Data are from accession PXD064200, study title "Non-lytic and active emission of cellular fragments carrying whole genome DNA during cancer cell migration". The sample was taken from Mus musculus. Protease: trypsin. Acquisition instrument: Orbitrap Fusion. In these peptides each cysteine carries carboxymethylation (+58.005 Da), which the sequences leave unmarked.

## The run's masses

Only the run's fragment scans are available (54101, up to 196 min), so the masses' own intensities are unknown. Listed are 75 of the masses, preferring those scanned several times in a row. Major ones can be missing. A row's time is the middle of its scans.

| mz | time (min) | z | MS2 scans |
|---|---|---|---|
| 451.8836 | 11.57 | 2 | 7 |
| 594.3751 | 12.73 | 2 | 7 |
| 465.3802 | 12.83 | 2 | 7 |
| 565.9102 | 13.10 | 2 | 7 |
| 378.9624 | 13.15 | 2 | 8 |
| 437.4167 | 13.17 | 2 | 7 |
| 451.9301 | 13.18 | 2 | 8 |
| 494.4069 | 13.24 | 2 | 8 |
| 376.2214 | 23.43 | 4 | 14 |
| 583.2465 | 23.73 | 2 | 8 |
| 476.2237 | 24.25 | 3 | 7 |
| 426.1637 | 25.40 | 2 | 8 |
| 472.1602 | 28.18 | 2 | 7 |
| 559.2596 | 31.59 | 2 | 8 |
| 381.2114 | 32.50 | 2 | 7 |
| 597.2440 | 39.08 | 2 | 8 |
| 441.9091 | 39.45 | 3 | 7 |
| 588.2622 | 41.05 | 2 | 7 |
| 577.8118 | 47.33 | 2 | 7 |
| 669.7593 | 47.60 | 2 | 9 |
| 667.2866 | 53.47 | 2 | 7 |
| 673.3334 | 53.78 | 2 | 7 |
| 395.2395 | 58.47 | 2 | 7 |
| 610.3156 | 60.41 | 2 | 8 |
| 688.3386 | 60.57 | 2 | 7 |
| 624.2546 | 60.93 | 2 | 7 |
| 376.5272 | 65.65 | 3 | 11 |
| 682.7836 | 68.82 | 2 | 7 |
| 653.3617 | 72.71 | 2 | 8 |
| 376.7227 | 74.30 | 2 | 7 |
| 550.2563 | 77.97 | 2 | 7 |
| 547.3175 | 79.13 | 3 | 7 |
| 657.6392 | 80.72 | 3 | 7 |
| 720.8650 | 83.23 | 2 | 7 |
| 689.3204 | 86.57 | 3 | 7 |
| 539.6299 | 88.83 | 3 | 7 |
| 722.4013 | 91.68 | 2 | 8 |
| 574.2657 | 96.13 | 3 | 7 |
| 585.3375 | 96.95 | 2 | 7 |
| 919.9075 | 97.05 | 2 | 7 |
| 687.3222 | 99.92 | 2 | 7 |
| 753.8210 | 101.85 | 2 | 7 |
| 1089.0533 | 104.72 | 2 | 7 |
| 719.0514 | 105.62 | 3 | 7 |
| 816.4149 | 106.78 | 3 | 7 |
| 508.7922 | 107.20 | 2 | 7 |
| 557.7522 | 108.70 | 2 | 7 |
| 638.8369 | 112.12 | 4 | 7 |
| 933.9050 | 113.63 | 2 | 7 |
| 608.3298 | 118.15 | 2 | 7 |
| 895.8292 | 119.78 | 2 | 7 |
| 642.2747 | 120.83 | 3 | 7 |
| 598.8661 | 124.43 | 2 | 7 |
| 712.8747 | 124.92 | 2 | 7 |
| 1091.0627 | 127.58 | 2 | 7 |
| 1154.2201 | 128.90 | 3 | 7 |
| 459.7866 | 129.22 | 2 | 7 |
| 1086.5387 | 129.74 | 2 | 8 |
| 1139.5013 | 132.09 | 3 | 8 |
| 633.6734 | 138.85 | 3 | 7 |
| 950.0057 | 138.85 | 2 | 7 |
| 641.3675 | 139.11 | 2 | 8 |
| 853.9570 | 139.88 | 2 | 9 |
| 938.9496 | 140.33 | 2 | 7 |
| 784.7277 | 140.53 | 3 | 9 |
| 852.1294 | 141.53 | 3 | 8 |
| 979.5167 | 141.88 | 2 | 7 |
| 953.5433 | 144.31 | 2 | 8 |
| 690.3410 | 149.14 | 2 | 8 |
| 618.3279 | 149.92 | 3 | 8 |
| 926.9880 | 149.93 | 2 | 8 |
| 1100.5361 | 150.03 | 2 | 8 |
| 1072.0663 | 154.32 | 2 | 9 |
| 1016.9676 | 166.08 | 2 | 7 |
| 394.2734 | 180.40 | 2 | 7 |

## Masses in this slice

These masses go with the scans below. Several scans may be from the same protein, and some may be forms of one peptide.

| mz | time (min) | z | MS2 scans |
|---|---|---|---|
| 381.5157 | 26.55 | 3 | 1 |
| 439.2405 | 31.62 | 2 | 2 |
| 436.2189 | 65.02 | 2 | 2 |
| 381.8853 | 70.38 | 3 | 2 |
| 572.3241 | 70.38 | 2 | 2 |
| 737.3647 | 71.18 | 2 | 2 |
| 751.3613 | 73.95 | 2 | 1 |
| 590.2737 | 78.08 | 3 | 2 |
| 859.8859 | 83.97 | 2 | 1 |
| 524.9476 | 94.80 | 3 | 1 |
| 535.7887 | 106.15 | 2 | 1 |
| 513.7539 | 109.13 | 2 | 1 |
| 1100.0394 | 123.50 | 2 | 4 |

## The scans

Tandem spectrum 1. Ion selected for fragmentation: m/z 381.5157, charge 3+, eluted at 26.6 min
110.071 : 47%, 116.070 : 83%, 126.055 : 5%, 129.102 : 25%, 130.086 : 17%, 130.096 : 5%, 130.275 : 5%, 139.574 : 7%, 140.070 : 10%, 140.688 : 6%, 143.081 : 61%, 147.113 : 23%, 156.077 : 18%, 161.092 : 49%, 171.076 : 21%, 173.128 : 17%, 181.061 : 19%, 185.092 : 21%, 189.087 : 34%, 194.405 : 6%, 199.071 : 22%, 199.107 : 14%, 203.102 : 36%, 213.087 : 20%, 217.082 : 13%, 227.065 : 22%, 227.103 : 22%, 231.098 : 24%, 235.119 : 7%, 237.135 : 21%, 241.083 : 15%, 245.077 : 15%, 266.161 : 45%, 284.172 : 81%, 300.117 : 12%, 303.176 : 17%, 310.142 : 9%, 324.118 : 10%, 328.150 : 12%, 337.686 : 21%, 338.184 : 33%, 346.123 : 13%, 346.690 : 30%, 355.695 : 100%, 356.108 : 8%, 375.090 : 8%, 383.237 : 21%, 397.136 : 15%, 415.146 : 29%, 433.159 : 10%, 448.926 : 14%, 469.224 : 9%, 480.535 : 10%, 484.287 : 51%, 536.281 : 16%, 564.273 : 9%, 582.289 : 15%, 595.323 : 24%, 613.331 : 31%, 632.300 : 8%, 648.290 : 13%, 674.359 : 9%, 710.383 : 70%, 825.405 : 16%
Proposed peptide: STEDPETVHK (prob. 99%)
Protein: Transmembrane protease serine 11E (Tmprss11e, Q5S248)
Assigned peaks: y1+ at 147.113 | y2+ at 284.172 | y3+ at 383.237 | y4+ at 484.287 | y5+ at 613.331 | y6+ at 710.383 | y6++ at 355.695 | y7+ at 825.405 | b2+ at 189.087 | b4+ at 433.159 | y1-H2O+ at 129.102 | y1-NH3+ at 130.086 | y2-H2O+ at 266.161 | y5-H2O+ at 595.323 | y6-H2O++ at 346.690 | b2-H2O+ at 171.076 | b3-H2O+ at 300.117 | b4-H2O+ at 415.146 | a2+ at 161.092 | int. DP-CO at 185.092 | int. PE-CO at 199.107 | int. TE-CO at 203.102 | int. DP at 213.087 | int. ED-CO at 217.082 | int. ED-H2O at 227.065 | int. PE at 227.103 | int. TE at 231.098 | int. VH at 237.135 | int. ED at 245.077 | int. PET-H2O at 310.142 | int. PET at 328.150 | int. TVH at 338.184 | int. TED at 346.123 | immonium H at 110.071

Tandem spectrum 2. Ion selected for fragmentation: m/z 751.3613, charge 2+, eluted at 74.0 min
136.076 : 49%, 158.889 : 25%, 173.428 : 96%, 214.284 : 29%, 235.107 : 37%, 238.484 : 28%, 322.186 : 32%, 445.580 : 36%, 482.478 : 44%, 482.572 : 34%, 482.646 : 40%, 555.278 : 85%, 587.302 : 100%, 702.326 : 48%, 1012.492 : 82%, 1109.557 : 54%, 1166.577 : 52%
Proposed peptide: YATGPPNVDPES[Formyl]VK (prob. 35%)
Protein: Transmembrane protease serine 11E (Tmprss11e, Q5S248), if the peptide is right
Assigned peaks: y5+ at 587.302 | y6+ at 702.326 | y10+ at 1109.557 | y10++ at 555.278 | y11+ at 1166.577 | b2+ at 235.107 | b10+ at 1012.492 | immonium Y at 136.076

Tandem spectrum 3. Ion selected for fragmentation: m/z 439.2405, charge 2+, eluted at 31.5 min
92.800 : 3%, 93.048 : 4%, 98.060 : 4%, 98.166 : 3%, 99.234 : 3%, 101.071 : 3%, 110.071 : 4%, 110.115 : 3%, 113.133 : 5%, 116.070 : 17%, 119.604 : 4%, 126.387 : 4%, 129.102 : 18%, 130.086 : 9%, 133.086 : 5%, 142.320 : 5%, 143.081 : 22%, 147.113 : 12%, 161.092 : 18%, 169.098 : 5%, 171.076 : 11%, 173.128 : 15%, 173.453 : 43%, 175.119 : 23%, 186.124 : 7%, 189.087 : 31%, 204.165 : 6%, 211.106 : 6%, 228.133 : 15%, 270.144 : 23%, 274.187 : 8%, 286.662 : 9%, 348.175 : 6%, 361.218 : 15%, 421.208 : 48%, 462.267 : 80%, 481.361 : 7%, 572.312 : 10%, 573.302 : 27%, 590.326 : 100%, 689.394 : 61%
Proposed peptide: STVQTSVR (prob. 99%)
Protein: Transmembrane protease serine 11E (Tmprss11e, Q5S248)
Assigned peaks: y1+ at 175.119 | y2+ at 274.187 | y3+ at 361.218 | y4+ at 462.267 | y5+ at 590.326 | y6+ at 689.394 | b2+ at 189.087 | y5-H2O+ at 572.312 | y5-NH3+ at 573.302 | y5-H2O++ at 286.662 | b2-H2O+ at 171.076 | b3-H2O+ at 270.144 | a2+ at 161.092 | int. VQ at 228.133 | immonium Q at 101.071

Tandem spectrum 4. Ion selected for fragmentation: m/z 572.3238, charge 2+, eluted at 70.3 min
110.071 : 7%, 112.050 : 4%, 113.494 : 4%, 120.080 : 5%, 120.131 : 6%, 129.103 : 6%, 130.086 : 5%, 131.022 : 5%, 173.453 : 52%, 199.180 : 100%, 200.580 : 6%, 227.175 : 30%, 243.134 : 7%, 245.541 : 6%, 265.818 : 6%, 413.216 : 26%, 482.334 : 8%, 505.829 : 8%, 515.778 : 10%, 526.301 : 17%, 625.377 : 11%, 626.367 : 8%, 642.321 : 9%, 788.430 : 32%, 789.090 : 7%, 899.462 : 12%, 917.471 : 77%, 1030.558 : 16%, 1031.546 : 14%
Proposed peptide: IIEYVLHEK (prob. 99%)
Protein: Transmembrane protease serine 11E (Tmprss11e, Q5S248)
Assigned peaks: y3+ at 413.216 | y4+ at 526.301 | y6+ at 788.430 | y7+ at 917.471 | y8+ at 1030.558 | y8++ at 515.778 | b2+ at 227.175 | y1-H2O+ at 129.103 | y1-NH3+ at 130.086 | y7-H2O+ at 899.462 | a2+ at 199.180 | int. IE at 243.134 | immonium H at 110.071

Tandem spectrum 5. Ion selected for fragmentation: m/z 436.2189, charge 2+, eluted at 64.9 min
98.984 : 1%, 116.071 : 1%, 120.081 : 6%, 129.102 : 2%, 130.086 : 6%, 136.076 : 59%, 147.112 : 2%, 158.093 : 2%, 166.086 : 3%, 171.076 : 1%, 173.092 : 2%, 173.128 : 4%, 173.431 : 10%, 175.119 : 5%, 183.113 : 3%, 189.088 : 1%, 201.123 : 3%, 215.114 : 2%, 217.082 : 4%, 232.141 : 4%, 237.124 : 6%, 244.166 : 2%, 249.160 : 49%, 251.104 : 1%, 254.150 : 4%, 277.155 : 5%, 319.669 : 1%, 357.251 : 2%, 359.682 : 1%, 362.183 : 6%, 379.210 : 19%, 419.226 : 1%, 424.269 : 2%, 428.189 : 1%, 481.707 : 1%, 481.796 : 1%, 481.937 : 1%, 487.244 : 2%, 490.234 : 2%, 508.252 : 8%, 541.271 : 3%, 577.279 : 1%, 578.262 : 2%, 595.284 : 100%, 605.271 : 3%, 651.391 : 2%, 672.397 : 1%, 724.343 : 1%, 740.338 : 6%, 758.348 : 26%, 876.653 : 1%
Proposed peptide: LYSEFGR (prob. 99%)
Protein: Transmembrane protease serine 11E (Tmprss11e, Q5S248)
Assigned peaks: y1+ at 175.119 | y2+ at 232.141 | y3+ at 379.210 | y4+ at 508.252 | y5+ at 595.284 | y6+ at 758.348 | b2+ at 277.155 | y1-NH3+ at 158.093 | y2-NH3+ at 215.114 | y3-NH3+ at 362.183 | y5-H2O+ at 577.279 | y5-NH3+ at 578.262 | y6-H2O+ at 740.338 | a2+ at 249.160 | int. SE-CO at 189.088 | int. SE at 217.082 | int. YS at 251.104 | immonium F at 120.081 | immonium Y at 136.076

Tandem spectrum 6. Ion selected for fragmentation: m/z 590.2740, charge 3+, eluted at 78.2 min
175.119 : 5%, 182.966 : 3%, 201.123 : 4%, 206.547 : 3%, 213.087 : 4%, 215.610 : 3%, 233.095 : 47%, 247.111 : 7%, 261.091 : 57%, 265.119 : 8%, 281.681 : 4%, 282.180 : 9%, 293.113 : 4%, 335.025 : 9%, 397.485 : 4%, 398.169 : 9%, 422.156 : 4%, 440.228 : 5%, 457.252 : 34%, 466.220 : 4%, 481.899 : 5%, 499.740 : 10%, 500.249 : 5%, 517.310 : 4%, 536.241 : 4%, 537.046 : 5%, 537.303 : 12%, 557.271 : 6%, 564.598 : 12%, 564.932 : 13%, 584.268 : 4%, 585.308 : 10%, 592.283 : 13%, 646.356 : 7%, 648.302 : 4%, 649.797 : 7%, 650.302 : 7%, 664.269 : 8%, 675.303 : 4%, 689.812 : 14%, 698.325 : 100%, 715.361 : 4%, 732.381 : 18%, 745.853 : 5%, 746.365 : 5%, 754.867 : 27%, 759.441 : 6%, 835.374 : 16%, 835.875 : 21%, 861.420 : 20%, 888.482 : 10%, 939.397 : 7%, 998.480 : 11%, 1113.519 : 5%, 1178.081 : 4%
Proposed peptide: VCLPDANHEFQPGQR (prob. 99%)
Protein: Transmembrane protease serine 11E (Tmprss11e, Q5S248)
Assigned peaks: y1+ at 175.119 | y4+ at 457.252 | y5+ at 585.308 | y6+ at 732.381 | y7+ at 861.420 | y8+ at 998.480 | y8++ at 499.740 | y10++ at 592.283 | y11++ at 649.797 | y12++ at 698.325 | y13++ at 754.867 | y14++ at 835.374 | b2+ at 261.091 | y4-NH3+ at 440.228 | y12-NH3++ at 689.812 | y13-H2O++ at 745.853 | a2+ at 233.095 | prec-H2O+++ at 584.268 | int. PD at 213.087 | int. PDAN at 398.169 | int. PDANHE at 664.269 | y11++ M+1 at 650.302 | y14++ M+1 at 835.875

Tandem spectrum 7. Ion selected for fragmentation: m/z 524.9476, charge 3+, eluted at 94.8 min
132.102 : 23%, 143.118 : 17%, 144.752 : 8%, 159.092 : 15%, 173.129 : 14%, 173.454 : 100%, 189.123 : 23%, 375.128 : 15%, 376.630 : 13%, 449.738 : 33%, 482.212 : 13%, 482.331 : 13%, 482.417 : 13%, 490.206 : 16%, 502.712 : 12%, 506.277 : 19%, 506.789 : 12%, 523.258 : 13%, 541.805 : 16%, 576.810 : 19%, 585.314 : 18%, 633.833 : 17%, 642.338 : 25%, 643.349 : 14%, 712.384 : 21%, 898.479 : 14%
Proposed peptide: VTAFRHWIASNTGI (prob. 99%)
Protein: Transmembrane protease serine 11E (Tmprss11e, Q5S248)
Assigned peaks: y1+ at 132.102 | y2+ at 189.123 | b6+ at 712.384 | b7+ at 898.479 | b7++ at 449.738 | b8++ at 506.277 | b9++ at 541.805 | b10++ at 585.314 | b11++ at 642.338 | b10-NH3++ at 576.810 | b11-NH3++ at 633.833 | a2+ at 173.129 | immonium W at 159.092

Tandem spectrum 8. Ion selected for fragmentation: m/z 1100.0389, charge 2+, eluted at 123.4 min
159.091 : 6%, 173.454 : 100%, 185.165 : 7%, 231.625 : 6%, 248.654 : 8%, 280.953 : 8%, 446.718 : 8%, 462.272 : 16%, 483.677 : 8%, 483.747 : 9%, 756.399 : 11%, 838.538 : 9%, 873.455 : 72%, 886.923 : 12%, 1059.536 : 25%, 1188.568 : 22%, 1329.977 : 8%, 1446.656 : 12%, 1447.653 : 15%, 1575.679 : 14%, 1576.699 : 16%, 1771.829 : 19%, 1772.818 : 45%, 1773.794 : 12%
Proposed peptide: IVGGTPVEEEEWPWQSSLR (prob. 90%)
Protein: Transmembrane protease serine 11E (Tmprss11e, Q5S248)
Assigned peaks: y4+ at 462.272 | y7+ at 873.455 | y8+ at 1059.536 | y9+ at 1188.568 | y11+ at 1446.656 | y12+ at 1575.679 | y14+ at 1771.829 | a2+ at 185.165 | immonium W at 159.091 | y11+ M+1 at 1447.653

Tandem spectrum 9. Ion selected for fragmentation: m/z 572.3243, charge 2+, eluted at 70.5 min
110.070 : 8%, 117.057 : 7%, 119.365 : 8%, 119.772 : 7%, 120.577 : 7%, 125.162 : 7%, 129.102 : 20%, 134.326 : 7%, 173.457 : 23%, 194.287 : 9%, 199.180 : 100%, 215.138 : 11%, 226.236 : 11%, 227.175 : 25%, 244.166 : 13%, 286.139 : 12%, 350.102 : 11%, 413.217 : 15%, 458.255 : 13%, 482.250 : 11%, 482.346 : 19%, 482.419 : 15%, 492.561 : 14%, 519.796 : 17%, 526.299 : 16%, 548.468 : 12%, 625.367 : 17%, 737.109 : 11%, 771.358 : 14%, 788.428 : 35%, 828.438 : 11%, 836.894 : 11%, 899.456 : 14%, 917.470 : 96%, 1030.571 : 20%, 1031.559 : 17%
The same precursor as scan 4 and at about the same time. Recurring here: that scan's b2+, y3+, y4+, y6+, y7+ and y8+.
Proposed peptide: IIEYVLHEK (prob. 99%)
Protein: Transmembrane protease serine 11E (Tmprss11e, Q5S248)
Assigned peaks: y3+ at 413.217 | y4+ at 526.299 | y5+ at 625.367 | y6+ at 788.428 | y7+ at 917.470 | y8+ at 1030.571 | b2+ at 227.175 | y1-H2O+ at 129.102 | y7-H2O+ at 899.456 | a2+ at 199.180 | immonium H at 110.070

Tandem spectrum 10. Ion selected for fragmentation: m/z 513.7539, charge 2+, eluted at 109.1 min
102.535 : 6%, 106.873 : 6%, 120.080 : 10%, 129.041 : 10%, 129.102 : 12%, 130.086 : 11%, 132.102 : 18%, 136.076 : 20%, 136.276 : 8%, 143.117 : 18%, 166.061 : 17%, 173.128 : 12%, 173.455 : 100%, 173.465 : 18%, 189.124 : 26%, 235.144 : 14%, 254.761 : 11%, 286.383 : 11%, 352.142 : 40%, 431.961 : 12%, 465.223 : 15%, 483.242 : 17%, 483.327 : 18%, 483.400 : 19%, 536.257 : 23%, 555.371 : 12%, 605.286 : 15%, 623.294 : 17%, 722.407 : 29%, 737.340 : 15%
Against scan 7, this peptide measures about 546.33 Da lighter. Shared peaks include scan 7's y1+ and y2+. Shifted by that mass: that scan's b6+ to 166.061 (b1+ here), b7+ to 352.142 (b2+ here).
Proposed peptide: [Formyl]-HWIASNTGI (prob. 90%)
Protein: Transmembrane protease serine 11E (Tmprss11e, Q5S248)
Assigned peaks: y1+ at 132.102 | y2+ at 189.124 | b1+ at 166.061 | b2+ at 352.142 | b3+ at 465.223 | b4+ at 536.257 | b5+ at 623.294 | b6+ at 737.340 | b5-H2O+ at 605.286

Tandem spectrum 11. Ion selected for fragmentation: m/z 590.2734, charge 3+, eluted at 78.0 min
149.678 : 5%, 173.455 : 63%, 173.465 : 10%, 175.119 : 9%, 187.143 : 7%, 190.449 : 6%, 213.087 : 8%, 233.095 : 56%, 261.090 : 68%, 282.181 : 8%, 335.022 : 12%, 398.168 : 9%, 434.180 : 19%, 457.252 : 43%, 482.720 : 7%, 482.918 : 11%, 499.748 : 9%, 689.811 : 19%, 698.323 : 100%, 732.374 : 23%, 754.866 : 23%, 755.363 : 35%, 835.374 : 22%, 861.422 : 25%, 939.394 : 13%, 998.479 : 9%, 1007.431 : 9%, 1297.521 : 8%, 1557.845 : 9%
The same precursor as scan 6 and at about the same time. Recurring here: scan 6's y4+, y6+, y7+, y8+, y8++, y12++, y13++ and y14++.
Proposed peptide: VCLPDANHEFQPGQR (prob. 99%)
Protein: Transmembrane protease serine 11E (Tmprss11e, Q5S248)
Assigned peaks: y1+ at 175.119 | y4+ at 457.252 | y6+ at 732.374 | y7+ at 861.422 | y8+ at 998.479 | y8++ at 499.748 | y12++ at 698.323 | y13++ at 754.866 | y14++ at 835.374 | b2+ at 261.090 | y12-NH3++ at 689.811 | a2+ at 233.095 | int. PD at 213.087 | int. PDAN at 398.168 | y13++ M+1 at 755.363

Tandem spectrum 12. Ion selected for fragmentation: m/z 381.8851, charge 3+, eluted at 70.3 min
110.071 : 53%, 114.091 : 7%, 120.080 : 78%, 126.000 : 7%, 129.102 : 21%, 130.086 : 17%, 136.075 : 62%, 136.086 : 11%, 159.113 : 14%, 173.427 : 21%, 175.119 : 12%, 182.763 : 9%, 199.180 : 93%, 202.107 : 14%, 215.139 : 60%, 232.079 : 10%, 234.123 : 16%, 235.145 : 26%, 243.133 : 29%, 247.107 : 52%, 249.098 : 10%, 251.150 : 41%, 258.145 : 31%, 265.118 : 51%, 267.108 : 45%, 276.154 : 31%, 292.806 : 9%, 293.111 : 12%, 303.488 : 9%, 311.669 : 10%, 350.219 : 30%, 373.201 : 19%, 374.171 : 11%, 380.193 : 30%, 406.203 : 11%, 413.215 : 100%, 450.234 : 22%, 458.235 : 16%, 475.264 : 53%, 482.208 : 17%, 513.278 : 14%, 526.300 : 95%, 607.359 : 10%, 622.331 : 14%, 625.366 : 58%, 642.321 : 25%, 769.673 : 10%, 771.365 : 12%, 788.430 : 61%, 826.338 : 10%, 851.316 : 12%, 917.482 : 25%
The same neutral mass as scan 4, at another charge and at about the same time. Recurring here: that scan's y3+, y4+, y6+ and y7+.
Proposed peptide: IIEYVLHEK (prob. 99%)
Protein: Transmembrane protease serine 11E (Tmprss11e, Q5S248)
Assigned peaks: y2+ at 276.154 | y3+ at 413.215 | y4+ at 526.300 | y5+ at 625.366 | y6+ at 788.430 | y7+ at 917.482 | y1-H2O+ at 129.102 | y1-NH3+ at 130.086 | y2-H2O+ at 258.145 | y5-H2O+ at 607.359 | y7-H2O++ at 450.234 | a2+ at 199.180 | int. IE-CO at 215.139 | int. IE at 243.133 | int. HE-H2O at 249.098 | int. LH at 251.150 | int. HE at 267.108 | int. VLH at 350.219 | int. LHE at 380.193 | immonium H at 110.071 | immonium Y at 136.075

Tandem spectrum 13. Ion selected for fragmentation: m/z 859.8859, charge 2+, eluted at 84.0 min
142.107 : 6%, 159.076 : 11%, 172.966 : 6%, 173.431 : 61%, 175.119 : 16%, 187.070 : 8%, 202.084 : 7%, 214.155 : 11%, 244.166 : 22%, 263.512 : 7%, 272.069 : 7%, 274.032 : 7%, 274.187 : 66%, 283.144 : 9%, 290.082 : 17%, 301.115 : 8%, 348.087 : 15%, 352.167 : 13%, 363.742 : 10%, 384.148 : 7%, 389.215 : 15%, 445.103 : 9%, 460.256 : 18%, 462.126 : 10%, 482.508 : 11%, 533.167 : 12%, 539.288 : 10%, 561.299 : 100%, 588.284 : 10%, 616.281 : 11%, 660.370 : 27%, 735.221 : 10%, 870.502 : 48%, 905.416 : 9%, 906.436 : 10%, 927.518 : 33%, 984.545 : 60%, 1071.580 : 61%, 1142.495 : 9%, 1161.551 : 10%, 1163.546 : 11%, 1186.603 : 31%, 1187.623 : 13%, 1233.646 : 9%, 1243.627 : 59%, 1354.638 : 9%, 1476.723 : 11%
Proposed peptide: DACQGDSGGPLVTADVR (prob. 99%)
Protein: Transmembrane protease serine 11E (Tmprss11e, Q5S248)
Assigned peaks: y1+ at 175.119 | y2+ at 274.187 | y3+ at 389.215 | y4+ at 460.256 | y5+ at 561.299 | y6+ at 660.370 | y8+ at 870.502 | y9+ at 927.518 | y10+ at 984.545 | y11+ at 1071.580 | y12+ at 1186.603 | y13+ at 1243.627 | b2+ at 187.070 | b3+ at 348.087 | b5+ at 533.167 | b7+ at 735.221 | a2+ at 159.076 | int. SGG at 202.084 | int. CQ at 290.082 | int. QGD at 301.115 | int. CQGD at 462.126

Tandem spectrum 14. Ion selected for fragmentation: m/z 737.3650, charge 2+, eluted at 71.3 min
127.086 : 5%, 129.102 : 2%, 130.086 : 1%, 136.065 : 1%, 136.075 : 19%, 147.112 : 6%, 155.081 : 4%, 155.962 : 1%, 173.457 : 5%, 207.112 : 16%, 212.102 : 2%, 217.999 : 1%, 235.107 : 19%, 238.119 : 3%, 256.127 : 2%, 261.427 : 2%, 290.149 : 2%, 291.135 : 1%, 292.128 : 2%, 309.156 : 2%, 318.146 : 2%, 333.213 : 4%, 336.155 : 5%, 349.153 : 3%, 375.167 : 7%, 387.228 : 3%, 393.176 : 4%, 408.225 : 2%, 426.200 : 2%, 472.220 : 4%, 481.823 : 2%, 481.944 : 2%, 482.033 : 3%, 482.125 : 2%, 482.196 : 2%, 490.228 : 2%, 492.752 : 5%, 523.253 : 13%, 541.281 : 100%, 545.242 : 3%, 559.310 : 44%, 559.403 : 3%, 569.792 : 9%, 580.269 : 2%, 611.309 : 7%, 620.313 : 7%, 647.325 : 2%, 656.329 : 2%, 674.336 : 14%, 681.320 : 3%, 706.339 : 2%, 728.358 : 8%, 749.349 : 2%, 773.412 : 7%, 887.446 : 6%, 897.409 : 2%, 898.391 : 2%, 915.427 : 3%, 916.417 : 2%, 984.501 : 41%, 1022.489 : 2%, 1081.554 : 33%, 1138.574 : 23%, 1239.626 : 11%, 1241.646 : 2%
Proposed peptide: YATGPPNVDPESVK (prob. 99%)
Protein: Transmembrane protease serine 11E (Tmprss11e, Q5S248)
Assigned peaks: y1+ at 147.112 | y3+ at 333.213 | y5+ at 559.310 | y6+ at 674.336 | y7+ at 773.412 | y8+ at 887.446 | y9+ at 984.501 | y9++ at 492.752 | y10+ at 1081.554 | y10++ at 541.281 | y11+ at 1138.574 | y11++ at 569.792 | y12+ at 1239.626 | y12++ at 620.313 | b2+ at 235.107 | b3+ at 336.155 | b4+ at 393.176 | b5+ at 490.228 | b9+ at 915.427 | y1-H2O+ at 129.102 | y1-NH3+ at 130.086 | y6-H2O+ at 656.329 | y12-H2O++ at 611.309 | y13-NH3++ at 647.325 | b3-H2O+ at 318.146 | b4-H2O+ at 375.167 | b5-H2O+ at 472.220 | b9-H2O+ at 897.409 | b9-NH3+ at 898.391 | a2+ at 207.112 | prec-H2O++ at 728.358 | int. GP-CO at 127.086 | int. GP at 155.081 | int. PN at 212.102 | int. TGP-H2O at 238.119 | int. TGP at 256.127 | int. PPN at 309.156 | int. PPNV at 408.225 | int. PNVD at 426.200 | int. PPNVD at 523.253 | immonium Y at 136.075

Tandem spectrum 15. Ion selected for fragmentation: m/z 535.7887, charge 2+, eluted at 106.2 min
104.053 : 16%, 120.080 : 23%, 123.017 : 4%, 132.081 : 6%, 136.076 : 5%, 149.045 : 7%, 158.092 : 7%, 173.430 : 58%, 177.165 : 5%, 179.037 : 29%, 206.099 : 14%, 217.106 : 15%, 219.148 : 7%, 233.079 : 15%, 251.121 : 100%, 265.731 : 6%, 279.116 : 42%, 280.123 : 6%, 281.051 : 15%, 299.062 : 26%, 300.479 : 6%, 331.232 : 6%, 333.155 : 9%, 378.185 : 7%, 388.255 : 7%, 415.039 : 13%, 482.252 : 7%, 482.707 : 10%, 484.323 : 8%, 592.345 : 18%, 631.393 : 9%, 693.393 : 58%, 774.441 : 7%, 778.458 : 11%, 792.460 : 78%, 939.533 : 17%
Proposed peptide: MFVTGFGALK (prob. 99%)
Protein: Transmembrane protease serine 11E (Tmprss11e, Q5S248)
Assigned peaks: y3+ at 331.232 | y4+ at 388.255 | y6+ at 592.345 | y7+ at 693.393 | y8+ at 792.460 | y9+ at 939.533 | b2+ at 279.116 | b3+ at 378.185 | a2+ at 251.121 | int. GFGA at 333.155 | immonium M at 104.053 | immonium F at 120.080

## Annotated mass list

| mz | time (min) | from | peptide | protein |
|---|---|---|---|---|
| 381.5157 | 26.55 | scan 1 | STEDPETVHK | Tmprss11e |
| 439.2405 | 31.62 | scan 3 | STVQTSVR | Tmprss11e |
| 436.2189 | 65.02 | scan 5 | LYSEFGR | Tmprss11e |
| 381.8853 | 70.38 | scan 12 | IIEYVLHEK | Tmprss11e |
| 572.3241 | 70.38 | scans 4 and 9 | IIEYVLHEK | Tmprss11e |
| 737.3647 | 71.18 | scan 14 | YATGPPNVDPESVK | Tmprss11e |
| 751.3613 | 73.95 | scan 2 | YATGPPNVDPES[Formyl]VK (only a guess) | Tmprss11e, if the peptide is right |
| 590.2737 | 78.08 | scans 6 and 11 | VCLPDANHEFQPGQR | Tmprss11e |
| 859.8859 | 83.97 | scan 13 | DACQGDSGGPLVTADVR | Tmprss11e |
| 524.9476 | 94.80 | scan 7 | VTAFRHWIASNTGI | Tmprss11e |
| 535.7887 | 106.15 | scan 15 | MFVTGFGALK | Tmprss11e |
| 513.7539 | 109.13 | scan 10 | [Formyl]-HWIASNTGI | Tmprss11e |
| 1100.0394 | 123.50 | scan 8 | IVGGTPVEEEEWPWQSSLR | Tmprss11e |

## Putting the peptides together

- Scans 1, 3, 4, 5, 6, 7, 8, 9, 10, 11, 12, 13, 14 and 15: 11 peptides of Transmembrane protease serine 11E (Tmprss11e, Q5S248). These scans cover residues 63-69, 126-144, 147-160, 184-210, 296-320, 367-383 and 410-423 of its 423 residues. Scan 2 may belong here too.